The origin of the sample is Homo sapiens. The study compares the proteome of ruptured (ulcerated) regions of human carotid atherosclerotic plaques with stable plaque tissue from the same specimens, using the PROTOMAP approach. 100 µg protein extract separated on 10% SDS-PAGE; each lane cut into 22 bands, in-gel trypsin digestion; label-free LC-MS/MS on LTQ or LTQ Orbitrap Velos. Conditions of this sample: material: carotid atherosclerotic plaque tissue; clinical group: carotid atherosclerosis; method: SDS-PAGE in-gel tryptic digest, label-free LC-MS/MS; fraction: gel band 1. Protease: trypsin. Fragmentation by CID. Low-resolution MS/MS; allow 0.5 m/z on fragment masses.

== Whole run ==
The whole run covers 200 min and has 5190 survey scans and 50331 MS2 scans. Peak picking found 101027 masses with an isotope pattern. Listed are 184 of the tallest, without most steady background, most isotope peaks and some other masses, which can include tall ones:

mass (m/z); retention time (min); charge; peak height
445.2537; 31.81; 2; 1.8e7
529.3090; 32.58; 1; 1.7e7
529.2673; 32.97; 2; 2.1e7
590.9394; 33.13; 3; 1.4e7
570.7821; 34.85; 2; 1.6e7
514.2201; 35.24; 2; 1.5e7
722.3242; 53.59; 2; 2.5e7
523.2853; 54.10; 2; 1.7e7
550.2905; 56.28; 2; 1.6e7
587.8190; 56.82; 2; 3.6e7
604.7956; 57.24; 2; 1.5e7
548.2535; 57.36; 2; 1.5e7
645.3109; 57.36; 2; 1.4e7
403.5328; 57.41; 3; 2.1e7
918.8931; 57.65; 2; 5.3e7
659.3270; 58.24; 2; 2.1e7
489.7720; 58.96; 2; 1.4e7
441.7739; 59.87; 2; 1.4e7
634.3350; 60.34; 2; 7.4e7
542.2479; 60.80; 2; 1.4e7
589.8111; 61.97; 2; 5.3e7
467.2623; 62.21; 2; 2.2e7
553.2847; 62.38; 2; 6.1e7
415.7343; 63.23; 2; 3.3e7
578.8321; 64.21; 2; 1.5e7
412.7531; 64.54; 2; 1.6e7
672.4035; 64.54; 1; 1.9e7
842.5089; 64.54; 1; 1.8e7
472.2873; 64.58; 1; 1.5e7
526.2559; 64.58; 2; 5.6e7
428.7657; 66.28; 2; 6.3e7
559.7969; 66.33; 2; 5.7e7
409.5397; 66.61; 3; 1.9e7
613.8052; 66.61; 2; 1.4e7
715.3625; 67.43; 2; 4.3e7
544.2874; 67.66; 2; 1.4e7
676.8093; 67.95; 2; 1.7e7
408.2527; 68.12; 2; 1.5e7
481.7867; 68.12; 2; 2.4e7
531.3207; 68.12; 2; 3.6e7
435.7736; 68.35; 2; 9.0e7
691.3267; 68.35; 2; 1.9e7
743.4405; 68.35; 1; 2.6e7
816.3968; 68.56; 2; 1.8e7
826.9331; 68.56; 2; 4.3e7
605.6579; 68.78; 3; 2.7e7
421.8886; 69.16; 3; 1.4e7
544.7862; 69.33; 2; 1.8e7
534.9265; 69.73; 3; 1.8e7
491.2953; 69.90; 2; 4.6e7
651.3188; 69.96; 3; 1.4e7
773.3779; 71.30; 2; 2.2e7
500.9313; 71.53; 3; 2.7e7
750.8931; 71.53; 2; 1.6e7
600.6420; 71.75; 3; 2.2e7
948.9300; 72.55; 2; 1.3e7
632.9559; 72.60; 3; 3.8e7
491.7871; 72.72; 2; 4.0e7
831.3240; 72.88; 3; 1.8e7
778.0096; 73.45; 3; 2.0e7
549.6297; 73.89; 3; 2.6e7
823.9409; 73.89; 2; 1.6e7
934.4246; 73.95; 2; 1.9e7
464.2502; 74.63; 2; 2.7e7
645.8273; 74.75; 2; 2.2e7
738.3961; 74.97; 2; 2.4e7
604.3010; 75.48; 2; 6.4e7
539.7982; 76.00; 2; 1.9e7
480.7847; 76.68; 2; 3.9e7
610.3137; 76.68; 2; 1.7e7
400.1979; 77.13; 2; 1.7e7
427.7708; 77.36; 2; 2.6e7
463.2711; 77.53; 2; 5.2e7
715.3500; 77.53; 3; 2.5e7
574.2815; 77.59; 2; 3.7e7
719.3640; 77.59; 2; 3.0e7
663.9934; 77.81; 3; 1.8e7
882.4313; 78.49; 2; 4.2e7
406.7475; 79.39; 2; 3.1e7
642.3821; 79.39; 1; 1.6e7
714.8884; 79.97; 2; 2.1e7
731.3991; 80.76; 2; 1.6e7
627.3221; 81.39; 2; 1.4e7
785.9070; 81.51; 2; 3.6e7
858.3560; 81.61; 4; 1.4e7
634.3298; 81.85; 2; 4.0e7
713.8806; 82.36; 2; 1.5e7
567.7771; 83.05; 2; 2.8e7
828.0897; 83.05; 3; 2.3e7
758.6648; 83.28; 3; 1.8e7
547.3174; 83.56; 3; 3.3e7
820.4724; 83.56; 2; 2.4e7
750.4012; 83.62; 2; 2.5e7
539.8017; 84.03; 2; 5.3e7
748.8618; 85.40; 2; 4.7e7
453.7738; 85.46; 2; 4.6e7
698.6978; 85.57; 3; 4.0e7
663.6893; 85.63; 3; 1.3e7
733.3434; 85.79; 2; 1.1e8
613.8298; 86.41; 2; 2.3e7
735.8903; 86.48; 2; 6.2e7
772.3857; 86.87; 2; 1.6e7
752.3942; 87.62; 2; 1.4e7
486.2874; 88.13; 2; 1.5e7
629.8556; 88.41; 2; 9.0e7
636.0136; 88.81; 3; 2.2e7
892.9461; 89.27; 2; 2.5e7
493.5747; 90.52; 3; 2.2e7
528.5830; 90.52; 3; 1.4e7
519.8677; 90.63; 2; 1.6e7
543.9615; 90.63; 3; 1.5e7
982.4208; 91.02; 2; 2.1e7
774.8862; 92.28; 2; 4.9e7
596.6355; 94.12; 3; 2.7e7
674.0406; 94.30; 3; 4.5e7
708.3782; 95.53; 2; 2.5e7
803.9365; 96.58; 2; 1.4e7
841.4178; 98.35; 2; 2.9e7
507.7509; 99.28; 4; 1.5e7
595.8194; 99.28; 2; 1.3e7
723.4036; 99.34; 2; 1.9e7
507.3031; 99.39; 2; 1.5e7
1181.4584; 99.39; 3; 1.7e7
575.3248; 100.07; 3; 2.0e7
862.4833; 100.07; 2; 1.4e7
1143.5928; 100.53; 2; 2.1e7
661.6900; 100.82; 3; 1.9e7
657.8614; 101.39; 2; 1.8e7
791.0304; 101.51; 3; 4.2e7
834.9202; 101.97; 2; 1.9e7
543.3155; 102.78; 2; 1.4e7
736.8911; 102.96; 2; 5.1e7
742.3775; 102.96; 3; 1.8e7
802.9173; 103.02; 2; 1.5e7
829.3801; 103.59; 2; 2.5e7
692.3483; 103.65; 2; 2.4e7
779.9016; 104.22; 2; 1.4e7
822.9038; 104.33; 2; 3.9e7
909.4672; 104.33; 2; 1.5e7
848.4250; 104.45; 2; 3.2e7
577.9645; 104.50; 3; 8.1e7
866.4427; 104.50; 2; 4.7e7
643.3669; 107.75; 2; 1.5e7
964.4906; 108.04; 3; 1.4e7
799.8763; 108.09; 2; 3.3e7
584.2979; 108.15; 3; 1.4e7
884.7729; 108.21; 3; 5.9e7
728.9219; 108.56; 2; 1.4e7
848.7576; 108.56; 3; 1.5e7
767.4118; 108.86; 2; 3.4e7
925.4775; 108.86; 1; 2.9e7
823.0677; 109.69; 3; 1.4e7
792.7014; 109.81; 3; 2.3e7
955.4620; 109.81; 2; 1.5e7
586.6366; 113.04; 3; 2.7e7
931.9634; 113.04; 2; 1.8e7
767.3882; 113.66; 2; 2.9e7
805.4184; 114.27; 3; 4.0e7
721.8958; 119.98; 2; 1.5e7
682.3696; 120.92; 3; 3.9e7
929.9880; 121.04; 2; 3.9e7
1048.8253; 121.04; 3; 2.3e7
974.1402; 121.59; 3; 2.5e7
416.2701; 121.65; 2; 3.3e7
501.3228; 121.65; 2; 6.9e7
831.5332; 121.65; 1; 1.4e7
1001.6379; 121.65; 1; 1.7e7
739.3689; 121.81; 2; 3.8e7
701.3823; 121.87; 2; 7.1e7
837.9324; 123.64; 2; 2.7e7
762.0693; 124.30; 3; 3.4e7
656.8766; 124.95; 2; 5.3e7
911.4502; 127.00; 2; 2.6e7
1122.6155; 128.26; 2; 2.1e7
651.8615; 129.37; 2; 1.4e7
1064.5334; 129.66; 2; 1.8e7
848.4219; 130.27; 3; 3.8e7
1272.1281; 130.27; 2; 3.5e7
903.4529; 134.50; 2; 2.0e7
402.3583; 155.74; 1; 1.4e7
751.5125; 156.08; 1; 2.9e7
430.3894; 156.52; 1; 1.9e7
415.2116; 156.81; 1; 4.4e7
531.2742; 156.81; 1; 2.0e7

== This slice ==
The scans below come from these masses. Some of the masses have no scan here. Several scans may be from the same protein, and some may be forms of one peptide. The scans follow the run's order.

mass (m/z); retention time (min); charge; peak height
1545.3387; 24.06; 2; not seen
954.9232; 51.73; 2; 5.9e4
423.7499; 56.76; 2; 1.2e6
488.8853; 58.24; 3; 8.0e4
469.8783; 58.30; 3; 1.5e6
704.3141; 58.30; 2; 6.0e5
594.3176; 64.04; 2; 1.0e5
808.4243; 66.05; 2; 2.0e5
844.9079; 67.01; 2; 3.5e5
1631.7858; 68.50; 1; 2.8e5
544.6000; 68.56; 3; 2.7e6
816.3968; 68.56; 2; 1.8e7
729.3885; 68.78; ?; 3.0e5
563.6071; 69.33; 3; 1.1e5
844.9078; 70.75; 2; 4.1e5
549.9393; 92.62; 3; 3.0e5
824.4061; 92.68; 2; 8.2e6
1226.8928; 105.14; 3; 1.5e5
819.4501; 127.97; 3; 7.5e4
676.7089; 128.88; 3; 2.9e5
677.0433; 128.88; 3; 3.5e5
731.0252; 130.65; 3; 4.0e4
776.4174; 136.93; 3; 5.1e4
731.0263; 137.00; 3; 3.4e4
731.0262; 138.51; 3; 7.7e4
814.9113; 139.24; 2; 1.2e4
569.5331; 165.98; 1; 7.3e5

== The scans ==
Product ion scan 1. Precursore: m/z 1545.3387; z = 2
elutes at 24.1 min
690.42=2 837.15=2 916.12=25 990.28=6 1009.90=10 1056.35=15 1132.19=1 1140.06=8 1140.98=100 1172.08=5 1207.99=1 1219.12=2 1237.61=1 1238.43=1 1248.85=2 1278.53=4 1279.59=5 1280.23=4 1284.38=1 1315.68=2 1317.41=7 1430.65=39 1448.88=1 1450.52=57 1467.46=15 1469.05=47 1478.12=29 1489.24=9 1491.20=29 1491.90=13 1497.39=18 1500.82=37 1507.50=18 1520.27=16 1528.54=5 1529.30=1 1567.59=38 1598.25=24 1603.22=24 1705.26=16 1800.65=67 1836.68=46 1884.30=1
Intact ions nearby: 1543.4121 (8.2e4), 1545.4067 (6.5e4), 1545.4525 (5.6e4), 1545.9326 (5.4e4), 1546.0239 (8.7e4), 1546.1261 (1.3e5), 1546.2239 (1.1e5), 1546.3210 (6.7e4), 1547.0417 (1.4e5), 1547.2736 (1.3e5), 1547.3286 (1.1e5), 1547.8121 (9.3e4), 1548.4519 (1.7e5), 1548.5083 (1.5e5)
Peak identities: no assignments
Candidates: no peptide assigned

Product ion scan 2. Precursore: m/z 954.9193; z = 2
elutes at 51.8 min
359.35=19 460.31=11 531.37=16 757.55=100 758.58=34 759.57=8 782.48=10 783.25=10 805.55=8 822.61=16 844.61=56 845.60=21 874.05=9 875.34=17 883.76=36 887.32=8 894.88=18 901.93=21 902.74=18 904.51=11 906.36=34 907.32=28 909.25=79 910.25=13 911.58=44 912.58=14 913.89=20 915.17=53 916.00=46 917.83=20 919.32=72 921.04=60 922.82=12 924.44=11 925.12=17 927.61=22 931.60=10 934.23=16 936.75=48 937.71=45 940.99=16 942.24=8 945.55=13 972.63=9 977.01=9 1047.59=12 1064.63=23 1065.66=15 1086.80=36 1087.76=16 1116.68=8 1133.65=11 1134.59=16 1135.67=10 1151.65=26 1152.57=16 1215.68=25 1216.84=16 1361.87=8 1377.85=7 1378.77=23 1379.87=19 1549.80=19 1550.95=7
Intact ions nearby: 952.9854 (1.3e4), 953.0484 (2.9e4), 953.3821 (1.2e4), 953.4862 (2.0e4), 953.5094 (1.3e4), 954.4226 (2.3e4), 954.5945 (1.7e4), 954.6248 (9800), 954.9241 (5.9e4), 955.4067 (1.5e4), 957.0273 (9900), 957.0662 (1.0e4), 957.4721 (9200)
Peak identities: 359.35 y3 +SPR, 460.31 y4 +T, 531.37 y5 +A, 757.55 y7 +PE, 844.61 y8 +S, 972.63 y9 +Q, 1086.80 y10 +N, 1215.68 y11 +E, 1378.77 y12 +Y, 782.48 y14++ +GQ, 883.76 y16++ +SD, 919.32 y17++ +A, 822.61 b8, 1064.63 b10 +NQ, 1151.65 b11 +S, 1377.85 b13 +PE, 1549.80 b15 +AT, 805.55 b8-NH3, 1047.59 b10-NH3, 1133.65 b11-H2O, 1134.59 b11-NH3, 945.55 parent-H2O++, 758.58 y7 13C, 845.60 y8 13C, 1065.66 b10 13C, 1087.76 y10 13C, 1135.67 b11-NH3 13C, 1152.57 b11 13C, 1216.84 y11 13C, 1379.87 y12 13C, 1550.95 b15 13C
Candidates:
#1 AASDGQYENQSPEATSPR picked at isotope +1 (0.70)
#2 AASDGQYEN[Deamidated]QSPEATSPR (0.10)
#3 AASDGQ[Deamidated]YENQSPEATSPR (0.05)
From: Tensin-1 (TNS1, Q9HBL0)

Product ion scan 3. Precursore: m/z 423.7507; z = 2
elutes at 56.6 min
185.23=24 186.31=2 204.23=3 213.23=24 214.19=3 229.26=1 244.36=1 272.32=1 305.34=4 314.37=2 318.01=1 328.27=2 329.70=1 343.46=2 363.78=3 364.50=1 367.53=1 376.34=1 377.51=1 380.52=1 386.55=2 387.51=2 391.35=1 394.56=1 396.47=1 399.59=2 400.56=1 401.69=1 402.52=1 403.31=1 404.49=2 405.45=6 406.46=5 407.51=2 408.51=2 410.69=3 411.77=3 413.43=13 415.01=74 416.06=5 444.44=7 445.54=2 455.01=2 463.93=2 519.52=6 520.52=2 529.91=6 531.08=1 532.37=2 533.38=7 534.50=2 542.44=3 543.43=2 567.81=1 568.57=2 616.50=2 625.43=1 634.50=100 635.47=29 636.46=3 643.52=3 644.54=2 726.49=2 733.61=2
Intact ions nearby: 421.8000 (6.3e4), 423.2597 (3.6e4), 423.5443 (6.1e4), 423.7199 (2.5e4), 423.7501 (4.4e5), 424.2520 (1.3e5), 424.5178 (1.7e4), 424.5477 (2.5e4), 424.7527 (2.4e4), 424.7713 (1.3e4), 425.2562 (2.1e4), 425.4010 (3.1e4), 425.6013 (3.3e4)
Peak identities: 405.45 y3 +EEK, 533.38 y4 +K, 634.50 y5 +T, 213.23 b2 +VI, 314.37 b3 +T, 185.23 a2, 415.01 parent-H2O++, 534.50 y4 13C, 635.47 y5 13C
Candidates:
#1 VITKEEK (0.65)
#2 anything else (0.35)
From: Protein TOPAZ1 (TOPAZ1, Q8N9V7), if the peptide is right

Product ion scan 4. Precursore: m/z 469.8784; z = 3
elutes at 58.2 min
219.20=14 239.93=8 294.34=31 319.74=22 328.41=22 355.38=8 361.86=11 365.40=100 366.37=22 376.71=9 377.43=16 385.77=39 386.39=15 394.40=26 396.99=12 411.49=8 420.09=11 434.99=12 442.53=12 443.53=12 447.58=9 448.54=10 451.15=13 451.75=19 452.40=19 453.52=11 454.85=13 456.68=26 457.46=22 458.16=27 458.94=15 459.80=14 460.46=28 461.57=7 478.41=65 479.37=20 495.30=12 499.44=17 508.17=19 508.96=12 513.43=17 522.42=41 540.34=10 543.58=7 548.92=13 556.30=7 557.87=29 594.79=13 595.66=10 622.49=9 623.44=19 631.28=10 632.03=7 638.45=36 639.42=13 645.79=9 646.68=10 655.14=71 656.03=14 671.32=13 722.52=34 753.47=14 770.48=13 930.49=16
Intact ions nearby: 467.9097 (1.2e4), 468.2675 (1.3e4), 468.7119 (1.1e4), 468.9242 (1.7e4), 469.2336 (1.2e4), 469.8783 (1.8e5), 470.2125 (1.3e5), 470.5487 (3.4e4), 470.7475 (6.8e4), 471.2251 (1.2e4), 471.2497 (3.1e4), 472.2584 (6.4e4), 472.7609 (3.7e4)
Peak identities: 294.34 y2 +FK, 365.40 y3 +A, 478.41 y4 +L, 239.93 y4++, 638.45 y5 +C[Carbamidomethyl], 753.47 y6 +D, 377.43 y6++, 434.99 y7++ +D, 499.44 y8++ +E, 655.14 y11++ +SHS, 411.49 b4, 540.34 b5 +E, 328.41 b6++ +D, 770.48 b7 +D, 385.77 b7++, 930.49 b8 +C[Carbamidomethyl], 522.42 b9++ +L, 557.87 b10++ +A, 631.28 b11++ +F, 366.37 y3 13C, 479.37 y4 13C, 639.42 y5 13C
Candidates:
#1 VSHSEDDC[Carbamidomethyl]LAFK (0.99)
From: Complement C3 (C3, P01024)

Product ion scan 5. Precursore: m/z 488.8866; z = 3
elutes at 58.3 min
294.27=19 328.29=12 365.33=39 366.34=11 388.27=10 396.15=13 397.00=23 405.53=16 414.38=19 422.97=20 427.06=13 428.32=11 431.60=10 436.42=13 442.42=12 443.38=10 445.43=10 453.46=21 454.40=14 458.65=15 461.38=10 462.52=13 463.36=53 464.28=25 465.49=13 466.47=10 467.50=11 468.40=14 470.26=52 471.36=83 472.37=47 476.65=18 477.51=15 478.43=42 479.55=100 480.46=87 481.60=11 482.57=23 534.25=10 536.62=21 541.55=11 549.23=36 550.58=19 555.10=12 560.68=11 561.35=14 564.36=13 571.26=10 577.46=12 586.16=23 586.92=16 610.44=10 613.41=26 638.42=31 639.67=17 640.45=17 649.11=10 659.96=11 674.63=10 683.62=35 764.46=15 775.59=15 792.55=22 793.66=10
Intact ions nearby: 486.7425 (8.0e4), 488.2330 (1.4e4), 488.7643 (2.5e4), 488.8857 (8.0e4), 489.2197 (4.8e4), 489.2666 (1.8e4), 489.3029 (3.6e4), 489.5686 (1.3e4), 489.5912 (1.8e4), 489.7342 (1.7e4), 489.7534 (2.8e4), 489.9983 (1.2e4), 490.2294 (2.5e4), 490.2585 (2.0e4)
Relative to scan 4, this peptide measures about 57.02 Da heavier. Recurring here: that scan's b6++, y2, y3, y4 and y5. Shifted by that mass, divided by the ion's charge: scan 4's b7++ to 414.38, b11++ to 659.96, y7++ to 463.36, y11++ to 683.62.
Peak identities: 294.27 y2 +FK, 365.33 y3 +A, 478.43 y4 +L, 638.42 y5 +C[Carbamidomethyl], 463.36 y7++ +DD[Carbamidomethyl], 683.62 y11++, 328.29 b6++, 414.38 b7++ +D[Carbamidomethyl], 659.96 b11++, 366.34 y3 13C
Candidates:
#1 VSHSEDD[Carbamidomethyl]C[Carbamidomethyl]LAFK (0.70)
#2 VSHSED[Carbamidomethyl]DC[Carbamidomethyl]LAFK (0.10)
#3 anything else (0.20)
These differ only in where the modification sits.
From: Complement C3 (C3, P01024), if the peptide is right

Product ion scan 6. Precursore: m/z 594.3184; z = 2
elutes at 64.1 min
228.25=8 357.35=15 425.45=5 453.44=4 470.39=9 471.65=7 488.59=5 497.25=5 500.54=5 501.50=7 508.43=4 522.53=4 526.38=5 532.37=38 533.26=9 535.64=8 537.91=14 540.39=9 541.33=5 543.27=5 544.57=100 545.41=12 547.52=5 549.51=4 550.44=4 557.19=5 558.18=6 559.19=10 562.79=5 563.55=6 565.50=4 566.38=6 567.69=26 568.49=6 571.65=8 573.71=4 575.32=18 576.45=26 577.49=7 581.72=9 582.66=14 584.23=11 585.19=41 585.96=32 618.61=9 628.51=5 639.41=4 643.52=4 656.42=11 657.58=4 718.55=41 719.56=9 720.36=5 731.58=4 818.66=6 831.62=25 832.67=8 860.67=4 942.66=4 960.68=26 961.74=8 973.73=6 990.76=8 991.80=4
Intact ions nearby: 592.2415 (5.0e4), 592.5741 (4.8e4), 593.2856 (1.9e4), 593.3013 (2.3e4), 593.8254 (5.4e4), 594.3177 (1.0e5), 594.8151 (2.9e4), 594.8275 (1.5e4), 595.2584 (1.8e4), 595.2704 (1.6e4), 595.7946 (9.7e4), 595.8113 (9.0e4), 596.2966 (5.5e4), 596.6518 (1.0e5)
Peak identities: 532.37 y5, 718.55 y6 +E[Carbamidomethyl], 831.62 y7 +I, 960.68 y8 +E, 537.91 y9++ +N, 228.25 b2 +LN, 357.35 b3 +E, 470.39 b4 +I, 656.42 b5 +E[Carbamidomethyl], 942.66 y8-H2O, 453.44 b4-NH3, 639.41 b5-NH3, 585.19 parent-H2O++, 533.26 y5 13C, 657.58 b5 13C, 719.56 y6 13C, 832.67 y7 13C, 961.74 y8 13C
Candidates:
#1 LNEIE[Carbamidomethyl]GTLNK (0.75)
#2 anything else (0.25)
From: Laminin subunit gamma-1 (LAMC1, P11047), if the peptide is right

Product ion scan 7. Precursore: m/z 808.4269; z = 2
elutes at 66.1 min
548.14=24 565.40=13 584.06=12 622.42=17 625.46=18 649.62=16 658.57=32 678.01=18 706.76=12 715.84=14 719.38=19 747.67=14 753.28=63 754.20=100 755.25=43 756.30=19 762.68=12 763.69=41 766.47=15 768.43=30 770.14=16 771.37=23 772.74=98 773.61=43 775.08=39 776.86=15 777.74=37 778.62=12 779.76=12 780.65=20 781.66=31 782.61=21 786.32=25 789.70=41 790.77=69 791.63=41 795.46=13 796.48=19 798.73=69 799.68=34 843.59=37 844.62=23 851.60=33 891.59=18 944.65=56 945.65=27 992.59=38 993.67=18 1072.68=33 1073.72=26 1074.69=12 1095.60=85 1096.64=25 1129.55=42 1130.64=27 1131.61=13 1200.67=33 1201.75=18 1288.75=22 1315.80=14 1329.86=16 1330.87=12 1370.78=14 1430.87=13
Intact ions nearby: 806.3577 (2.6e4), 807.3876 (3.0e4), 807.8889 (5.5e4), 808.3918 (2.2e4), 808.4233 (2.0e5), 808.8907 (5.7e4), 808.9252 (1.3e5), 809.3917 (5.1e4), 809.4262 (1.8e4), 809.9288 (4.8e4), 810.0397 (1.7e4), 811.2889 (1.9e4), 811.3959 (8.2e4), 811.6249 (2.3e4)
Peak identities: 843.59 y7, 944.65 y8 +T, 1072.68 y9 +Q, 1200.67 y10 +Q, 1329.86 y11 +E, 1430.87 y12 +T, 1370.78 b12, 945.65 y8 13C, 1073.72 y9 13C, 1201.75 y10 13C, 1330.87 y11 13C
Candidates:
#1 GKTEQQTAD[Carbamidomethyl]QLLAR (0.70)
#2 anything else (0.30)
From: Laminin subunit gamma-1 (LAMC1, P11047), if the peptide is right

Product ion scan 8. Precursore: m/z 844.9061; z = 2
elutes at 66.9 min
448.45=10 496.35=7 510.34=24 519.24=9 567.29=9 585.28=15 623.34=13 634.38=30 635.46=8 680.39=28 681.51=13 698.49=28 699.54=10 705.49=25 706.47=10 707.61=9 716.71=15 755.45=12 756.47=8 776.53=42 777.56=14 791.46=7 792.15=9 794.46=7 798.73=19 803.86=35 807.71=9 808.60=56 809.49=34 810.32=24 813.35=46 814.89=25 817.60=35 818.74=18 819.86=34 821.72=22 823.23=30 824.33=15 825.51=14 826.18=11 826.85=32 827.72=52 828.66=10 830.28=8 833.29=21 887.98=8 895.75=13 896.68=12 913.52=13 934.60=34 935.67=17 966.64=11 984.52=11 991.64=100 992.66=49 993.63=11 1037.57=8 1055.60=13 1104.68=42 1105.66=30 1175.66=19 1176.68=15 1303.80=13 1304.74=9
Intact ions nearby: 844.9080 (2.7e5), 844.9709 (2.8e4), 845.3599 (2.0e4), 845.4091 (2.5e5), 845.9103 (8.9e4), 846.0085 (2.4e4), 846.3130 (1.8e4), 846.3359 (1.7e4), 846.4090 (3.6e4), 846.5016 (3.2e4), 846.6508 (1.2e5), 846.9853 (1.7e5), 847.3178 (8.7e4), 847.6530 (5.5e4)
Peak identities: 448.45 y4, 634.38 y6 +DA, 705.49 y7 +A, 776.53 y8 +A, 934.60 y10 +SA, 991.64 y11 +G, 1104.68 y12 +L, 1175.66 y13 +A, 1303.80 y14 +Q, 716.71 y15++ +Q, 585.28 b5, 698.49 b6 +L, 755.45 b7 +G, 913.52 b9 +SA, 984.52 b10 +A, 1055.60 b11 +A, 496.35 b4-H2O, 567.29 b5-H2O, 680.39 b6-H2O, 966.64 b10-H2O, 1037.57 b11-H2O, 635.46 y6 13C, 699.54 b6 13C, 706.47 y7 13C, 756.47 b7 13C, 777.56 y8 13C, 935.67 y10 13C, 992.66 y11 13C, 1105.66 y12 13C, 1176.68 y13 13C, 1304.74 y14 13C
Candidates:
#1 E[Carbamidomethyl]AQQALGSAAADATEAK (0.60)
#2 [Carbamidomethyl]-EAQQALGSAAADATEAK (0.10)
#3 anything else (0.30)
These differ only in where the modification sits.
From: Laminin subunit gamma-1 (LAMC1, P11047), if the peptide is right

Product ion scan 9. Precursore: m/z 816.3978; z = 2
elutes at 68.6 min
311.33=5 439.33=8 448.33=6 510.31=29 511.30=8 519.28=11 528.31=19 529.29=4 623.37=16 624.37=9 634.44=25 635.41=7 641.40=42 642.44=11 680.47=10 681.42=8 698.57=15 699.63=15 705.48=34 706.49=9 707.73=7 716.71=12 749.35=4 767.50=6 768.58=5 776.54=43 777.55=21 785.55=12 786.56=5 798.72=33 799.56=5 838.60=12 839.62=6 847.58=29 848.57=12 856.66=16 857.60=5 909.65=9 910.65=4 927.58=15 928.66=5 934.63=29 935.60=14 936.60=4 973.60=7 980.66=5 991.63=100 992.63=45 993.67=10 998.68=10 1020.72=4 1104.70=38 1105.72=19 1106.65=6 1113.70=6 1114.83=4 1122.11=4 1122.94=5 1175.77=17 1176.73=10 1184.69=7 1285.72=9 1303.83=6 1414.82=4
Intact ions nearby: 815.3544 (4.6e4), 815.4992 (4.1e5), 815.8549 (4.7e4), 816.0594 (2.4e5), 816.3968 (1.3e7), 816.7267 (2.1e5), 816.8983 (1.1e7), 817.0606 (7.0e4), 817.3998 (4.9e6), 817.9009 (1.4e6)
Peak identities: 448.33 y4, 519.28 y5 +A, 634.44 y6 +D, 705.48 y7 +A, 776.54 y8 +A, 847.58 y9 +A, 934.63 y10 +S, 991.63 y11 +G, 1104.70 y12 +L, 1175.77 y13 +A, 1303.83 y14 +Q, 716.71 y15++ +Q, 528.31 b5, 641.40 b6 +L, 698.57 b7 +G, 785.55 b8 +S, 856.66 b9 +A, 927.58 b10 +A, 998.68 b11 +A, 1113.70 b12 +D, 1184.69 b13 +A, 1285.72 b14 +T, 973.60 y11-H2O, 311.33 b3-H2O, 439.33 b4-H2O, 510.31 b5-H2O, 623.37 b6-H2O, 680.47 b7-H2O, 767.50 b8-H2O, 838.60 b9-H2O, 909.65 b10-H2O, 980.66 b11-H2O, 529.29 b5 13C, 635.41 y6 13C, 642.44 b6 13C, 706.49 y7 13C, 777.55 y8 13C, 786.56 b8 13C, 848.57 y9 13C, 857.60 b9 13C, 928.66 b10 13C, 935.60 y10 13C, 992.63 y11 13C, 1105.72 y12 13C, 1114.83 b12 13C, 1176.73 y13 13C
Candidates:
#1 EAQQALGSAAADATEAK (0.99)
From: Laminin subunit gamma-1 (LAMC1, P11047)

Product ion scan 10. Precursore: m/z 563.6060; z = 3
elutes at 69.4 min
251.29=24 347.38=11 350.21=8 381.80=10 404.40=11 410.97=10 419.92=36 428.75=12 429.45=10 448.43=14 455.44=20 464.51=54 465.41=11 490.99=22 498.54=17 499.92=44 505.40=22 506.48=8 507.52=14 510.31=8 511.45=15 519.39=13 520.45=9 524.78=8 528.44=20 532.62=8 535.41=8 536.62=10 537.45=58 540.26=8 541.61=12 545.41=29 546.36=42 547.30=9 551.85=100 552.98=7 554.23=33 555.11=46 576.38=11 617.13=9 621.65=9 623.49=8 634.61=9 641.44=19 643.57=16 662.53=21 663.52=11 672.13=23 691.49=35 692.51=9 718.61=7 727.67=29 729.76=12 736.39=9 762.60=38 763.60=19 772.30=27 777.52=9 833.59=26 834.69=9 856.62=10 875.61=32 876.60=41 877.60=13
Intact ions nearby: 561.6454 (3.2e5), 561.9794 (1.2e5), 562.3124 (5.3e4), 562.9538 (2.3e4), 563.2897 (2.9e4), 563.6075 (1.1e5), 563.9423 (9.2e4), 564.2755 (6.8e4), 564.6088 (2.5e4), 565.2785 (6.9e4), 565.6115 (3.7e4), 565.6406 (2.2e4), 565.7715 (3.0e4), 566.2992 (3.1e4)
Peak identities: 347.38 y3 +EAK, 448.43 y4 +T, 519.39 y5 +A, 691.49 y6 +D[Carbamidomethyl], 762.60 y7 +A, 833.59 y8 +A, 617.13 y13++, 528.44 b5, 641.44 b6 +L, 856.62 b9 +GSA, 464.51 b10++ +A, 499.92 b11++ +A, 621.65 b13++ +D[Carbamidomethyl]A, 510.31 b5-H2O, 623.49 b6-H2O, 419.92 b9-H2O++, 672.13 b14++ or y14-H2O++, 692.51 y6 13C, 763.60 y7 13C, 834.69 y8 13C
Candidates:
#1 EAQQALGSAAAD[Carbamidomethyl]ATEAK (0.45)
#2 EAQQALGSAAADATE[Carbamidomethyl]AK (0.25)
#3 anything else (0.30)
These differ only in where the modification sits.
From: Laminin subunit gamma-1 (LAMC1, P11047), if the peptide is right

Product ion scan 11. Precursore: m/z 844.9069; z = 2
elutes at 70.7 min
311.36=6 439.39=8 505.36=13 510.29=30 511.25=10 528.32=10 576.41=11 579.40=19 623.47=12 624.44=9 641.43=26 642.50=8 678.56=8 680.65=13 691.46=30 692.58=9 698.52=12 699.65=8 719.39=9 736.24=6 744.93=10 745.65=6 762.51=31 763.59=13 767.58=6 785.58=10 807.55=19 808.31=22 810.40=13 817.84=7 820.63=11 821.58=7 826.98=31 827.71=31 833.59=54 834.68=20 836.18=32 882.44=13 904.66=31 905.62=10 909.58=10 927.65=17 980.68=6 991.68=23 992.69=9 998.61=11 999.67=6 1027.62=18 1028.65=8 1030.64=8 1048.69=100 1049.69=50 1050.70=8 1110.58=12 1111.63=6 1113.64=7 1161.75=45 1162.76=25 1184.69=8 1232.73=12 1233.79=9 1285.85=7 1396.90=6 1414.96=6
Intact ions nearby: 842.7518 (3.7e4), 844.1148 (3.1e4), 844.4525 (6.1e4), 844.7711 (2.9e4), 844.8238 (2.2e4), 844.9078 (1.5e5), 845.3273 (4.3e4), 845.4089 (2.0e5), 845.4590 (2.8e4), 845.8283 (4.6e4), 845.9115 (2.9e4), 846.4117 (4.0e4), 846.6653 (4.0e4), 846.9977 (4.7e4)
Compared with scan 9, the neutral mass is about 57.02 Da heavier. Recurring here: that scan's b6, b7, b8, b10, b11, b12, b13 and b14. Moved by the same mass: scan 9's y4 to 505.36, y5 to 576.41, y6 to 691.46, y7 to 762.51, y8 to 833.59.
Peak identities: 505.36 y4, 576.41 y5 +A, 691.46 y6 +D, 762.51 y7 +A, 833.59 y8 +A, 904.66 y9 +A, 991.68 y10 +S, 1048.69 y11 +G, 1161.75 y12 +L, 1232.73 y13 +A, 528.32 b5, 641.43 b6 +L, 698.52 b7 +G, 785.58 b8 +S, 927.65 b10 +AA, 998.61 b11 +A, 1113.64 b12 +D, 1184.69 b13 +A, 1285.85 b14 +T, 1030.64 y11-H2O, 736.24 y15-H2O++, 311.36 b3-H2O, 439.39 b4-H2O, 623.47 b6-H2O, 767.58 b8-H2O, 909.58 b10-H2O, 980.68 b11-H2O, 836.18 parent-H2O++, 642.50 b6 13C, 692.58 y6 13C, 763.59 y7 13C, 834.68 y8 13C, 905.62 y9 13C, 992.69 y10 13C, 999.67 b11 13C, 1049.69 y11 13C, 1162.76 y12 13C, 1233.79 y13 13C
Candidates:
#1 EAQQALGSAAADATE[Carbamidomethyl]AK (0.70)
#2 anything else (0.30)
From: Laminin subunit gamma-1 (LAMC1, P11047), if the peptide is right

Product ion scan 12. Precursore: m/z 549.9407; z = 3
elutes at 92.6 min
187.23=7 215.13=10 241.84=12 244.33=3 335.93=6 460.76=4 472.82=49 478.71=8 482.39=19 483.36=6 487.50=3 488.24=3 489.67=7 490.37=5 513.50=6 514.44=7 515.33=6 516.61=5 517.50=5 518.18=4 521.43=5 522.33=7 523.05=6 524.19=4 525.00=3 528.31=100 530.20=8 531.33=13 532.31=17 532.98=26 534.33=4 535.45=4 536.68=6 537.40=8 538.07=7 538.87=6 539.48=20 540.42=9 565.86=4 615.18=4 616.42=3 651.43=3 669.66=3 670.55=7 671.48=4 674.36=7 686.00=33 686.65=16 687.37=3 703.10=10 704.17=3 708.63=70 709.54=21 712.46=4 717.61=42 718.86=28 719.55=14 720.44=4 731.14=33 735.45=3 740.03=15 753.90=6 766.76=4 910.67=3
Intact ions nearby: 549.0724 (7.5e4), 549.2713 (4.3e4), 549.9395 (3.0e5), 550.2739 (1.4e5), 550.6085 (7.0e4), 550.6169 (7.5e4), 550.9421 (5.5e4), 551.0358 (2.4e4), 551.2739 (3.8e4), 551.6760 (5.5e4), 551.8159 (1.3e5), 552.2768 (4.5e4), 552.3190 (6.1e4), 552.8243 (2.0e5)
Peak identities: 717.61 y13++, 215.13 b2 +TL, 703.10 b13++
Candidates:
#1 TLPSGC[Carbamidomethyl]FNTPSIEKP (0.90)
From: Laminin subunit gamma-1 (LAMC1, P11047)

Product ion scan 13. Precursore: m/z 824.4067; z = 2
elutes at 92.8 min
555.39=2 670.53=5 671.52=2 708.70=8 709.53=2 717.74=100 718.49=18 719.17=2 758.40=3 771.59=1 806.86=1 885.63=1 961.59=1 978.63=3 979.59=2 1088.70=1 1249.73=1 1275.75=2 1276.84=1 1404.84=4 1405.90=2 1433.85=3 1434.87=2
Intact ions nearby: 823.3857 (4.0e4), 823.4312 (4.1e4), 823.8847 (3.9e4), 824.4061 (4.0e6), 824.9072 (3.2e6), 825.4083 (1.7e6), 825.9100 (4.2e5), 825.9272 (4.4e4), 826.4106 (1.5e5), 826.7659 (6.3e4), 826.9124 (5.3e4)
Peak identities: 670.53 y6, 1433.85 y13, 717.74 y13++, 978.63 b9, 1275.75 b12 +PSI, 1404.84 b13 +E, 708.70 y13-H2O++, 961.59 b9-NH3, 671.52 y6 13C, 979.59 b9 13C, 1276.84 b12 13C, 1405.90 b13 13C, 1434.87 y13 13C
Candidates:
#1 TLPSGC[Carbamidomethyl]FNTPSIEKP (0.99)
From: Laminin subunit gamma-1 (LAMC1, P11047)

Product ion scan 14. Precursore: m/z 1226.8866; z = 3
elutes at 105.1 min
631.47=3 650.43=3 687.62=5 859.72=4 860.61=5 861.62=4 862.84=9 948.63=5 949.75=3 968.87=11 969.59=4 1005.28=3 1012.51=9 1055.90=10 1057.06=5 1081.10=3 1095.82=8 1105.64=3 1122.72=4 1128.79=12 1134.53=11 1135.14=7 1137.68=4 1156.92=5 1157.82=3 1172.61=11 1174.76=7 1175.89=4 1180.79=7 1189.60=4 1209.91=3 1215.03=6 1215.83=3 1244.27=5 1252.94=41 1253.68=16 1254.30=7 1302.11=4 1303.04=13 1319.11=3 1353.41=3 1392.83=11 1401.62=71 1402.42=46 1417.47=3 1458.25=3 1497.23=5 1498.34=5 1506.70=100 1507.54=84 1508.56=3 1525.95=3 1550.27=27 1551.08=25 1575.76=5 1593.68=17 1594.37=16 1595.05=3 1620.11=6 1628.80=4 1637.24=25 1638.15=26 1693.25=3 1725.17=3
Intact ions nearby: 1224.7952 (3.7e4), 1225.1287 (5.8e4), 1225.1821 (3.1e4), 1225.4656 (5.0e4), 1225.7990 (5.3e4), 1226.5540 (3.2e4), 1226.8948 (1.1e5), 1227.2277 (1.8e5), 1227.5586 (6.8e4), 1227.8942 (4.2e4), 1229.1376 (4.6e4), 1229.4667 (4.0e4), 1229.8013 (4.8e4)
Peak identities: 948.63 y9, 1012.51 y18++, 1055.90 y19++ +S, 1137.68 y20++ +Y, 1252.94 y23++ +GSS, 1303.04 y24++ +V, 1401.62 y26++ +PT, 1458.25 y27++ +L, 1506.70 y28++ +P, 1550.27 y29++ +S, 1593.68 y30++ +S, 1637.24 y31++ +S, 1134.53 y32+++ +Q, 1174.76 b11, 1392.83 y26-H2O++, 968.87 y17++ or b19-H2O++, 1128.79 y20-H2O++ or y32-H2O+++, 949.75 y9 13C, 1175.89 b11 13C
Candidates:
#1 NYQSSSPLPTVGSSYSSPDYSLQ[Deamidated]HFSSSPESQAR (0.90)
From: Tensin-1 (TNS1, Q9HBL0)

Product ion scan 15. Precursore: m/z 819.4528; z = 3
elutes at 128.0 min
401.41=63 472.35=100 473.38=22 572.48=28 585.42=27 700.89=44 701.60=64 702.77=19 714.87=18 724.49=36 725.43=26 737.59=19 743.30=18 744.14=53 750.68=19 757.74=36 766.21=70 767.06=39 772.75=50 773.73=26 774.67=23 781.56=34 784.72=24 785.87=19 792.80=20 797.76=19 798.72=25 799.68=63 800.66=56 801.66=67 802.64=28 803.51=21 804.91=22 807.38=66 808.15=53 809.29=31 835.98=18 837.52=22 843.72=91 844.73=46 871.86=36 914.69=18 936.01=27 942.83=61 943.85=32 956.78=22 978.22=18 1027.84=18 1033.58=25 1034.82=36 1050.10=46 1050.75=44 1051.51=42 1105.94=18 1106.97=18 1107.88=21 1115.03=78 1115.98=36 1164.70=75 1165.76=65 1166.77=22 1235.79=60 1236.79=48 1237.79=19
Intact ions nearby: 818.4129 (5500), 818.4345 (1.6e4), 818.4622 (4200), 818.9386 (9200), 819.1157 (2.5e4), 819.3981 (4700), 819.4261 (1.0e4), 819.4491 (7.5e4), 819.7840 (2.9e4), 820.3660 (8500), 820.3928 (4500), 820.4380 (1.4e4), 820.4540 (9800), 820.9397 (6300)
Peak identities: 572.48 y5, 701.60 y6 +E, 772.75 y7 +A, 843.72 y8 +A, 942.83 y9 +V, 750.68 y14++, 871.86 y16++ +EI, 936.01 y17++ +K, 1050.10 y19++ +TQ, 1115.03 y20++ +E, 781.56 y21+++ +L, 956.78 b8, 1027.84 b9 +A, 757.74 b13++, 978.22 b18++, 1034.82 b19++ +L, 1105.94 y20-H2O++, 700.89 b12++ or y19+++, 807.38 y15++ or b14++, 702.77 y6 13C, 773.73 y7 13C, 844.73 y8 13C, 943.85 y9 13C
Candidates:
#1 NLETQKEIAEDELVAAEALLKK picked at isotope +1 (0.98)
From: Laminin subunit alpha-2 (LAMA2, P24043)

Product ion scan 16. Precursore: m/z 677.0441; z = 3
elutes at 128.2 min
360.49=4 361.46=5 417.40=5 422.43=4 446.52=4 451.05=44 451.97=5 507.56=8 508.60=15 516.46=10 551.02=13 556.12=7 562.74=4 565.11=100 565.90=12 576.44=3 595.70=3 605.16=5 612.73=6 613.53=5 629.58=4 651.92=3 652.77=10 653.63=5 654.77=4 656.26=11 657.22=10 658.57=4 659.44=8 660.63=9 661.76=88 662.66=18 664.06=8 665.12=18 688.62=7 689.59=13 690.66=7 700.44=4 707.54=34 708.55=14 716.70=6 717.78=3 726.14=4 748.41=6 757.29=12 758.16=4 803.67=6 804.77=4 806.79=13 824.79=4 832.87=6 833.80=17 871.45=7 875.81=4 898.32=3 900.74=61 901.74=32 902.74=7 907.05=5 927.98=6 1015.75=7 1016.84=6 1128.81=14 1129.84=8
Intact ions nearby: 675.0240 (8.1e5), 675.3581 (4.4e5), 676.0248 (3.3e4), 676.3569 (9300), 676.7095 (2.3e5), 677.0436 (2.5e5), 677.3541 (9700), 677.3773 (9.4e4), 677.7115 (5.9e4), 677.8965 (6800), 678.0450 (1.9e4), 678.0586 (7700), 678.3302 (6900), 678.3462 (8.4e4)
Peak identities: no assignments
Candidates: no peptide assigned

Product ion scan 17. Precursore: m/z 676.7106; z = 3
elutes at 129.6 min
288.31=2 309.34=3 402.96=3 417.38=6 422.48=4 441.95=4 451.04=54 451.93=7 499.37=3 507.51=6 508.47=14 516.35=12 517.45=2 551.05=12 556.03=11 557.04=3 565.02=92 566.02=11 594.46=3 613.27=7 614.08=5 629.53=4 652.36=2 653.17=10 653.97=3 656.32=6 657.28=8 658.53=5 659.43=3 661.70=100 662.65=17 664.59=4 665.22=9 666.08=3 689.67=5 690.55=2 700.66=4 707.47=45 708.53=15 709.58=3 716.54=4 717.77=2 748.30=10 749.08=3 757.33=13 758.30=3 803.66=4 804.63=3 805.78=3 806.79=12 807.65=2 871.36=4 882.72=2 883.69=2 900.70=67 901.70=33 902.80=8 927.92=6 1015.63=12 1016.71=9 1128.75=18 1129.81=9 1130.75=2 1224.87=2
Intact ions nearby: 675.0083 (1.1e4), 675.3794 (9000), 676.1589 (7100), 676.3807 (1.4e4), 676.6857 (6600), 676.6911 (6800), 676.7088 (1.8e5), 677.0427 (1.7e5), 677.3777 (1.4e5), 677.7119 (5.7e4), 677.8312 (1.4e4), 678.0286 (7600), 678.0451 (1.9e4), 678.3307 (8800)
Peak identities: 288.31 y2 +LR, 417.38 y3 +E, 516.35 y4 +V, 629.53 y5 +L, 716.54 y6 +S, 900.70 y8 +PS, 507.51 y9++ +L, 661.70 y12++ +PPN, 451.04 b8++ or y8++, 517.45 y4 13C, 901.70 y8 13C
Candidates:
#1 NHLVEIPPNLPSSLVELR picked at isotope +1 (0.90)
From: Biglycan (BGN, P21810)

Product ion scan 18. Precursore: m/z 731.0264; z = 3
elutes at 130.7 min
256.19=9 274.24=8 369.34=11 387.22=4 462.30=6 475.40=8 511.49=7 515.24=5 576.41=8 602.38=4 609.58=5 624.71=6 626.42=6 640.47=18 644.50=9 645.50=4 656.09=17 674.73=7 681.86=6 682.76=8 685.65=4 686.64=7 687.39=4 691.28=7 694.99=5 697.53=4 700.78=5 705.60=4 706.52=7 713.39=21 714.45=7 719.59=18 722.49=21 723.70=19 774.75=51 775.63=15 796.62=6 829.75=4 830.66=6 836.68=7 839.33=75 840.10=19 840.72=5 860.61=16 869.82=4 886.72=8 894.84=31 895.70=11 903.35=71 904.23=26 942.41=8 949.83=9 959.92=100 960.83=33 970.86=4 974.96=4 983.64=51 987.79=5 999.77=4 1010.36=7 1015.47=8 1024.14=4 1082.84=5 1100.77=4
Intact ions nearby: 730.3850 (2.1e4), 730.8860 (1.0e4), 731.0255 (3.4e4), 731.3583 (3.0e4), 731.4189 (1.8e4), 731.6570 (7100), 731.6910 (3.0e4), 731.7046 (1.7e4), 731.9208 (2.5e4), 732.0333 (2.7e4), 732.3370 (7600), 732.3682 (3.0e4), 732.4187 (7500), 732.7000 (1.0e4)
Peak identities: 681.86 y11++, 774.75 y13++ +AN, 839.33 y14++ +E, 903.35 y15++ +Q, 959.92 y16++ +L, 274.24 b2 +[Carbamidomethyl]-DT, 387.22 b3 +L, 515.24 b4 +Q, 644.50 b5 +E, 256.19 b2-H2O, 645.50 b5 13C
Candidates:
#1 [Carbamidomethyl]-DTLQEANDILNNLKDFDR (0.20)
#2 D[Carbamidomethyl]TLQEANDILNNLKDFDR (0.20)
#3 anything else (0.60)
These differ only in where the modification sits.
From: Laminin subunit gamma-1 (LAMC1, P11047), if the peptide is right

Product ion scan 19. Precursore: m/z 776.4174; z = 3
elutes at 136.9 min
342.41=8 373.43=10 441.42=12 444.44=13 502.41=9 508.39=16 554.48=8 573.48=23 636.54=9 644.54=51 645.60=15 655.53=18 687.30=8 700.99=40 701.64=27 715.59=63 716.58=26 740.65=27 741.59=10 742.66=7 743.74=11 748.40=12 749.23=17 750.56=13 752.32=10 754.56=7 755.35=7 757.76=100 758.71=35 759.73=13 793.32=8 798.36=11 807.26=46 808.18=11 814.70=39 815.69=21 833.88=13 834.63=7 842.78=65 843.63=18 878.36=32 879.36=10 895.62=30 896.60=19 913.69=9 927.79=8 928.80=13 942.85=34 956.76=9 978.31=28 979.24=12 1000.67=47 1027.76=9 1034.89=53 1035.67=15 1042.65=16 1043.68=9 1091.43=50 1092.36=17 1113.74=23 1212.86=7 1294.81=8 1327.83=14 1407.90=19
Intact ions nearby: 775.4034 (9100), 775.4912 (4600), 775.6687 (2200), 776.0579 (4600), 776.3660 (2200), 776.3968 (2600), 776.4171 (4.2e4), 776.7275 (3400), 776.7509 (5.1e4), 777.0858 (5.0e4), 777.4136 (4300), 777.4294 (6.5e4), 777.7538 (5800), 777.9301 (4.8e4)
Peak identities: 373.43 y3 +LLK, 444.44 y4 +A, 573.48 y5 +E, 644.54 y6 +A, 715.59 y7 +A, 814.70 y8 +V, 927.79 y9 +L, 956.76 b8, 1027.76 b9 +A, 636.54 b11++ +ED, 700.99 b12++ +E, 757.76 b13++ +L, 807.26 b14++ +V, 842.78 b15++ +A, 878.36 b16++ +A, 942.85 b17++ +E, 978.31 b18++ +A, 1034.89 b19++ +L, 1091.43 b20++ +L, 441.42 b4-NH3, 645.60 y6 13C, 716.58 y7 13C, 815.69 y8 13C
Candidates:
#1 NLETQKEIAEDELVAAEALLK (0.99)
From: Laminin subunit alpha-2 (LAMA2, P24043)

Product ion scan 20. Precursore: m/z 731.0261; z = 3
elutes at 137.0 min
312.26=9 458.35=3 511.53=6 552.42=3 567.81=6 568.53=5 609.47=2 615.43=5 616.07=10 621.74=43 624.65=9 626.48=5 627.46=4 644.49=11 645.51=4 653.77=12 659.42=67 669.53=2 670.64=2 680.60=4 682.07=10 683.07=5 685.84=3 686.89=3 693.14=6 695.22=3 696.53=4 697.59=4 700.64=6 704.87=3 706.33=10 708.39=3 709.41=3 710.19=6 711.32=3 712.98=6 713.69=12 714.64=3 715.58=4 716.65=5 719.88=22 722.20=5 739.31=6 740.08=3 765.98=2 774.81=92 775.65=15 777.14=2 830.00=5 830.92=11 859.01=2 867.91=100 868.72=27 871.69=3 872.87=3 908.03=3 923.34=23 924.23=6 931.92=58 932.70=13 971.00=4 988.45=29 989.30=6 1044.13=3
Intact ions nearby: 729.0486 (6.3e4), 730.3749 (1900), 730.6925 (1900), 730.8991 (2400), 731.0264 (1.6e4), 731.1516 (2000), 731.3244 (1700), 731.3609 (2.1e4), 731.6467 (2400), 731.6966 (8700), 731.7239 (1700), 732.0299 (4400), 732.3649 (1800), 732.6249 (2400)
Peak identities: 567.81 y9++, 624.65 y10++ +I, 682.07 y11++ +D, 774.81 y13++ +AN, 867.91 y14++ +E[Carbamidomethyl], 931.92 y15++ +Q, 621.74 y15+++, 988.45 y16++ +L, 659.42 y16+++, 458.35 b4, 644.49 b5 +E[Carbamidomethyl], 312.26 b3-H2O, 645.51 b5 13C
Candidates:
#1 DTLQE[Carbamidomethyl]ANDILNNLKDFDR (0.90)
From: Laminin subunit gamma-1 (LAMC1, P11047)

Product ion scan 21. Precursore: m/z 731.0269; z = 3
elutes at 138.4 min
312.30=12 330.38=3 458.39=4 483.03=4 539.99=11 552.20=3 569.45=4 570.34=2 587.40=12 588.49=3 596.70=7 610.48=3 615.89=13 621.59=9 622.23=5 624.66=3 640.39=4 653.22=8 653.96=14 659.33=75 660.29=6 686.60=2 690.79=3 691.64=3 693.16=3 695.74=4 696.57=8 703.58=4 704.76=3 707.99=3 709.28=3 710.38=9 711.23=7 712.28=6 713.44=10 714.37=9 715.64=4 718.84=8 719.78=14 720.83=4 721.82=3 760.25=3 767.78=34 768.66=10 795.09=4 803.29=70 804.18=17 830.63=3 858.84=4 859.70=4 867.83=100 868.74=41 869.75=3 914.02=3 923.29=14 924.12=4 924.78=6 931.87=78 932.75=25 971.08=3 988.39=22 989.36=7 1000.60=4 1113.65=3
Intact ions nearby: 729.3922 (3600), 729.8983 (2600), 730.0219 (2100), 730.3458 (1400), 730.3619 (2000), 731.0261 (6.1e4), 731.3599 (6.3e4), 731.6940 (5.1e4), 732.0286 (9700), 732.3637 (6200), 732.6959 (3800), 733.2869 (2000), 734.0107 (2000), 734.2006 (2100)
Peak identities: 539.99 y8++, 710.38 y11++ +DIL, 767.78 y12++ +N, 803.29 y13++ +A, 867.83 y14++ +E, 931.87 y15++ +Q, 621.59 y15+++, 988.39 y16++ +L, 659.33 y16+++, 458.39 b4, 1113.65 b10, 923.29 b16++, 312.30 b3-H2O, 640.39 b6-H2O, 587.40 b5 or y9-H2O++, 653.22 y10++ or y16-H2O+++
Candidates:
#1 DTLQEANDILNNLKDFD[Carbamidomethyl]R (0.30)
#2 DTLQEANDILNNLKD[Carbamidomethyl]FDR (0.20)
#3 DTLQEANDILNNLK[Carbamidomethyl]DFDR (0.15)
#4 anything else (0.35)
These differ only in where the modification sits.
From: Laminin subunit gamma-1 (LAMC1, P11047), if the peptide is right

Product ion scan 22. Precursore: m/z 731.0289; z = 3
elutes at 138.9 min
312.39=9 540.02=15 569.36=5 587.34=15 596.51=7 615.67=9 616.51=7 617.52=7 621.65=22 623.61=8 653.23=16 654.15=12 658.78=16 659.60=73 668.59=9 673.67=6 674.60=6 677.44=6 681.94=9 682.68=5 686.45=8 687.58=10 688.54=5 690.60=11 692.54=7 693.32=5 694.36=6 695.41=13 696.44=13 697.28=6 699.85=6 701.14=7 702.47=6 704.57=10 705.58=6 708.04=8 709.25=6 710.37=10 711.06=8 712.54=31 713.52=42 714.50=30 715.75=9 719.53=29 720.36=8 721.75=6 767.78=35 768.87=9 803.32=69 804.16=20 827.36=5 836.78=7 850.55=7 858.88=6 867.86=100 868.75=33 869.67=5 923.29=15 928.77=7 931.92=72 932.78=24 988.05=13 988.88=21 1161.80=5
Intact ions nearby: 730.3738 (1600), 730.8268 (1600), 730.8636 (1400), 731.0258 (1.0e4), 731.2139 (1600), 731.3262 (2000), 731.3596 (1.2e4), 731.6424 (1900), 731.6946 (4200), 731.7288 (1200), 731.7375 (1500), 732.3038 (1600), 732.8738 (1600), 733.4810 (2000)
Peak identities: 850.55 y6, 540.02 y8++ +NN, 596.51 y9++ +L, 710.37 y11++ +DI, 767.78 y12++ +N, 803.32 y13++ +A, 867.86 y14++ +E, 931.92 y15++ +Q, 621.65 y15+++, 988.05 y16++ +L, 587.34 b5, 923.29 b16++, 653.23 y10++ or y16-H2O+++
Candidates:
#1 DTLQEANDILNNLKDFD[Carbamidomethyl]R (0.35)
#2 DTLQEANDILNNLKD[Carbamidomethyl]FDR (0.30)
#3 anything else (0.35)
These differ only in where the modification sits.
From: Laminin subunit gamma-1 (LAMC1, P11047), if the peptide is right

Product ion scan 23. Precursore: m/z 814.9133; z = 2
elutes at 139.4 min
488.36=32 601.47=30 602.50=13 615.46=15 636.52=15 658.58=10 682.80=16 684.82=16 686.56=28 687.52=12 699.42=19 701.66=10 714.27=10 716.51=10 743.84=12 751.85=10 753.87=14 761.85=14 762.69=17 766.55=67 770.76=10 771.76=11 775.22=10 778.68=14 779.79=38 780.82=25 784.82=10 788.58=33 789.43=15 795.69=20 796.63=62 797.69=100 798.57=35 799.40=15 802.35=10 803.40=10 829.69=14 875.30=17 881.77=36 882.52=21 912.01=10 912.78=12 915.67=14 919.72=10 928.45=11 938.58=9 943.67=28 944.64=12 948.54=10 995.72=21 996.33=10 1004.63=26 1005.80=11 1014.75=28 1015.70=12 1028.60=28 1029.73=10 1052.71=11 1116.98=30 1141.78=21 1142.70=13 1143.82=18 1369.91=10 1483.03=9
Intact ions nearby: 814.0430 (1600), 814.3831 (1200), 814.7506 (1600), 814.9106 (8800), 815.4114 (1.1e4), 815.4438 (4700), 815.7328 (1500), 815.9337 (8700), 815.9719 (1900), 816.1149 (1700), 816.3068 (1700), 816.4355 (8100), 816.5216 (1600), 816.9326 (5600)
Peak identities: 488.36 y4, 601.47 y5 +L, 829.69 y7 +DI, 943.67 y8 +N, 1014.75 y9 +A, 1143.82 y10 +E, 636.52 y11++ +Q, 743.84 y13++ +TL, 615.46 b5, 686.56 b6 +A, 915.67 b8 +ND, 1028.60 b9 +I, 1141.78 b10 +L, 1369.91 b12 +NN, 1483.03 b13 +L, 658.58 a6, 602.50 y5 13C, 687.52 b6 13C, 944.64 y8 13C, 1015.70 y9 13C, 1029.73 b9 13C, 1142.70 b10 13C
Candidates:
#1 [Formyl]-DTLQEANDILNNLK (0.85)
#2 anything else (0.15)
From: Laminin subunit gamma-1 (LAMC1, P11047)

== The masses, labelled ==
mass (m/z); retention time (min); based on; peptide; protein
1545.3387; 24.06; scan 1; unassigned; -
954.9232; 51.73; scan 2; AASDGQYENQSPEATSPR picked at isotope +1 (modification uncertain); TNS1
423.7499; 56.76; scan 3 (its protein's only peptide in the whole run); VITKEEK (uncertain); TOPAZ1, if the peptide is right (rests on one peptide)
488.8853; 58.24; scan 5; VSHSEDD[Carbamidomethyl]C[Carbamidomethyl]LAFK (uncertain); C3, if the peptide is right
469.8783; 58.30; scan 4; VSHSEDDC[Carbamidomethyl]LAFK; C3
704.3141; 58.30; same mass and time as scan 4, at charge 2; VSHSEDDC[Carbamidomethyl]LAFK; C3
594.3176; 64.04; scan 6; LNEIE[Carbamidomethyl]GTLNK (uncertain); LAMC1, if the peptide is right
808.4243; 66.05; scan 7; GKTEQQTAD[Carbamidomethyl]QLLAR (uncertain); LAMC1, if the peptide is right
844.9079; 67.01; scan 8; E[Carbamidomethyl]AQQALGSAAADATEAK (uncertain); LAMC1, if the peptide is right
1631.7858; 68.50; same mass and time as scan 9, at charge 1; EAQQALGSAAADATEAK; LAMC1
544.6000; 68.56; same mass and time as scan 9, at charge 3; EAQQALGSAAADATEAK; LAMC1
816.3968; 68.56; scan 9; EAQQALGSAAADATEAK; LAMC1
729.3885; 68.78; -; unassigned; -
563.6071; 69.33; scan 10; EAQQALGSAAAD[Carbamidomethyl]ATEAK (only a guess); LAMC1, if the peptide is right
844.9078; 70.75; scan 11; EAQQALGSAAADATE[Carbamidomethyl]AK (uncertain); LAMC1, if the peptide is right
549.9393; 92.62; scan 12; TLPSGC[Carbamidomethyl]FNTPSIEKP; LAMC1
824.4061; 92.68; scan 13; TLPSGC[Carbamidomethyl]FNTPSIEKP; LAMC1
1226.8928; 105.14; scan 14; NYQSSSPLPTVGSSYSSPDYSLQ[Deamidated]HFSSSPESQAR; TNS1
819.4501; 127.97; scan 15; NLETQKEIAEDELVAAEALLKK picked at isotope +1; LAMA2
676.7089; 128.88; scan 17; NHLVEIPPNLPSSLVELR picked at isotope +1; BGN
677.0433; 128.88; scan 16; unassigned; -
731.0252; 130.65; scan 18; [Carbamidomethyl]-DTLQEANDILNNLKDFDR (only a guess); LAMC1, if the peptide is right
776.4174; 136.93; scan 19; NLETQKEIAEDELVAAEALLK; LAMA2
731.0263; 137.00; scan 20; DTLQE[Carbamidomethyl]ANDILNNLKDFDR; LAMC1
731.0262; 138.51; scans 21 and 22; DTLQEANDILNNLKDFD[Carbamidomethyl]R (only a guess); LAMC1, if the peptide is right
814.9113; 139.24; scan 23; [Formyl]-DTLQEANDILNNLK; LAMC1
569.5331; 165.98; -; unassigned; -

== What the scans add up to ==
- Scans 2 and 14: 2 peptides of Tensin-1 (TNS1, Q9HBL0). These scans cover residues 1022-1039 and 1234-1267 of its 1839 residues.
- Scans 9, 12, 13, 20 and 23: 4 peptides of Laminin subunit gamma-1 (LAMC1, P11047). These scans cover residues 1358-1375, 1407-1423 and 1595-1609 of its 1609 residues. Scans 6, 7, 8, 10, 11, 18, 21 and 22 may belong here too.
- Scans 15 and 19: 2 peptides of Laminin subunit alpha-2 (LAMA2, P24043). These scans cover residues 1732-1753 of its 3122 residues.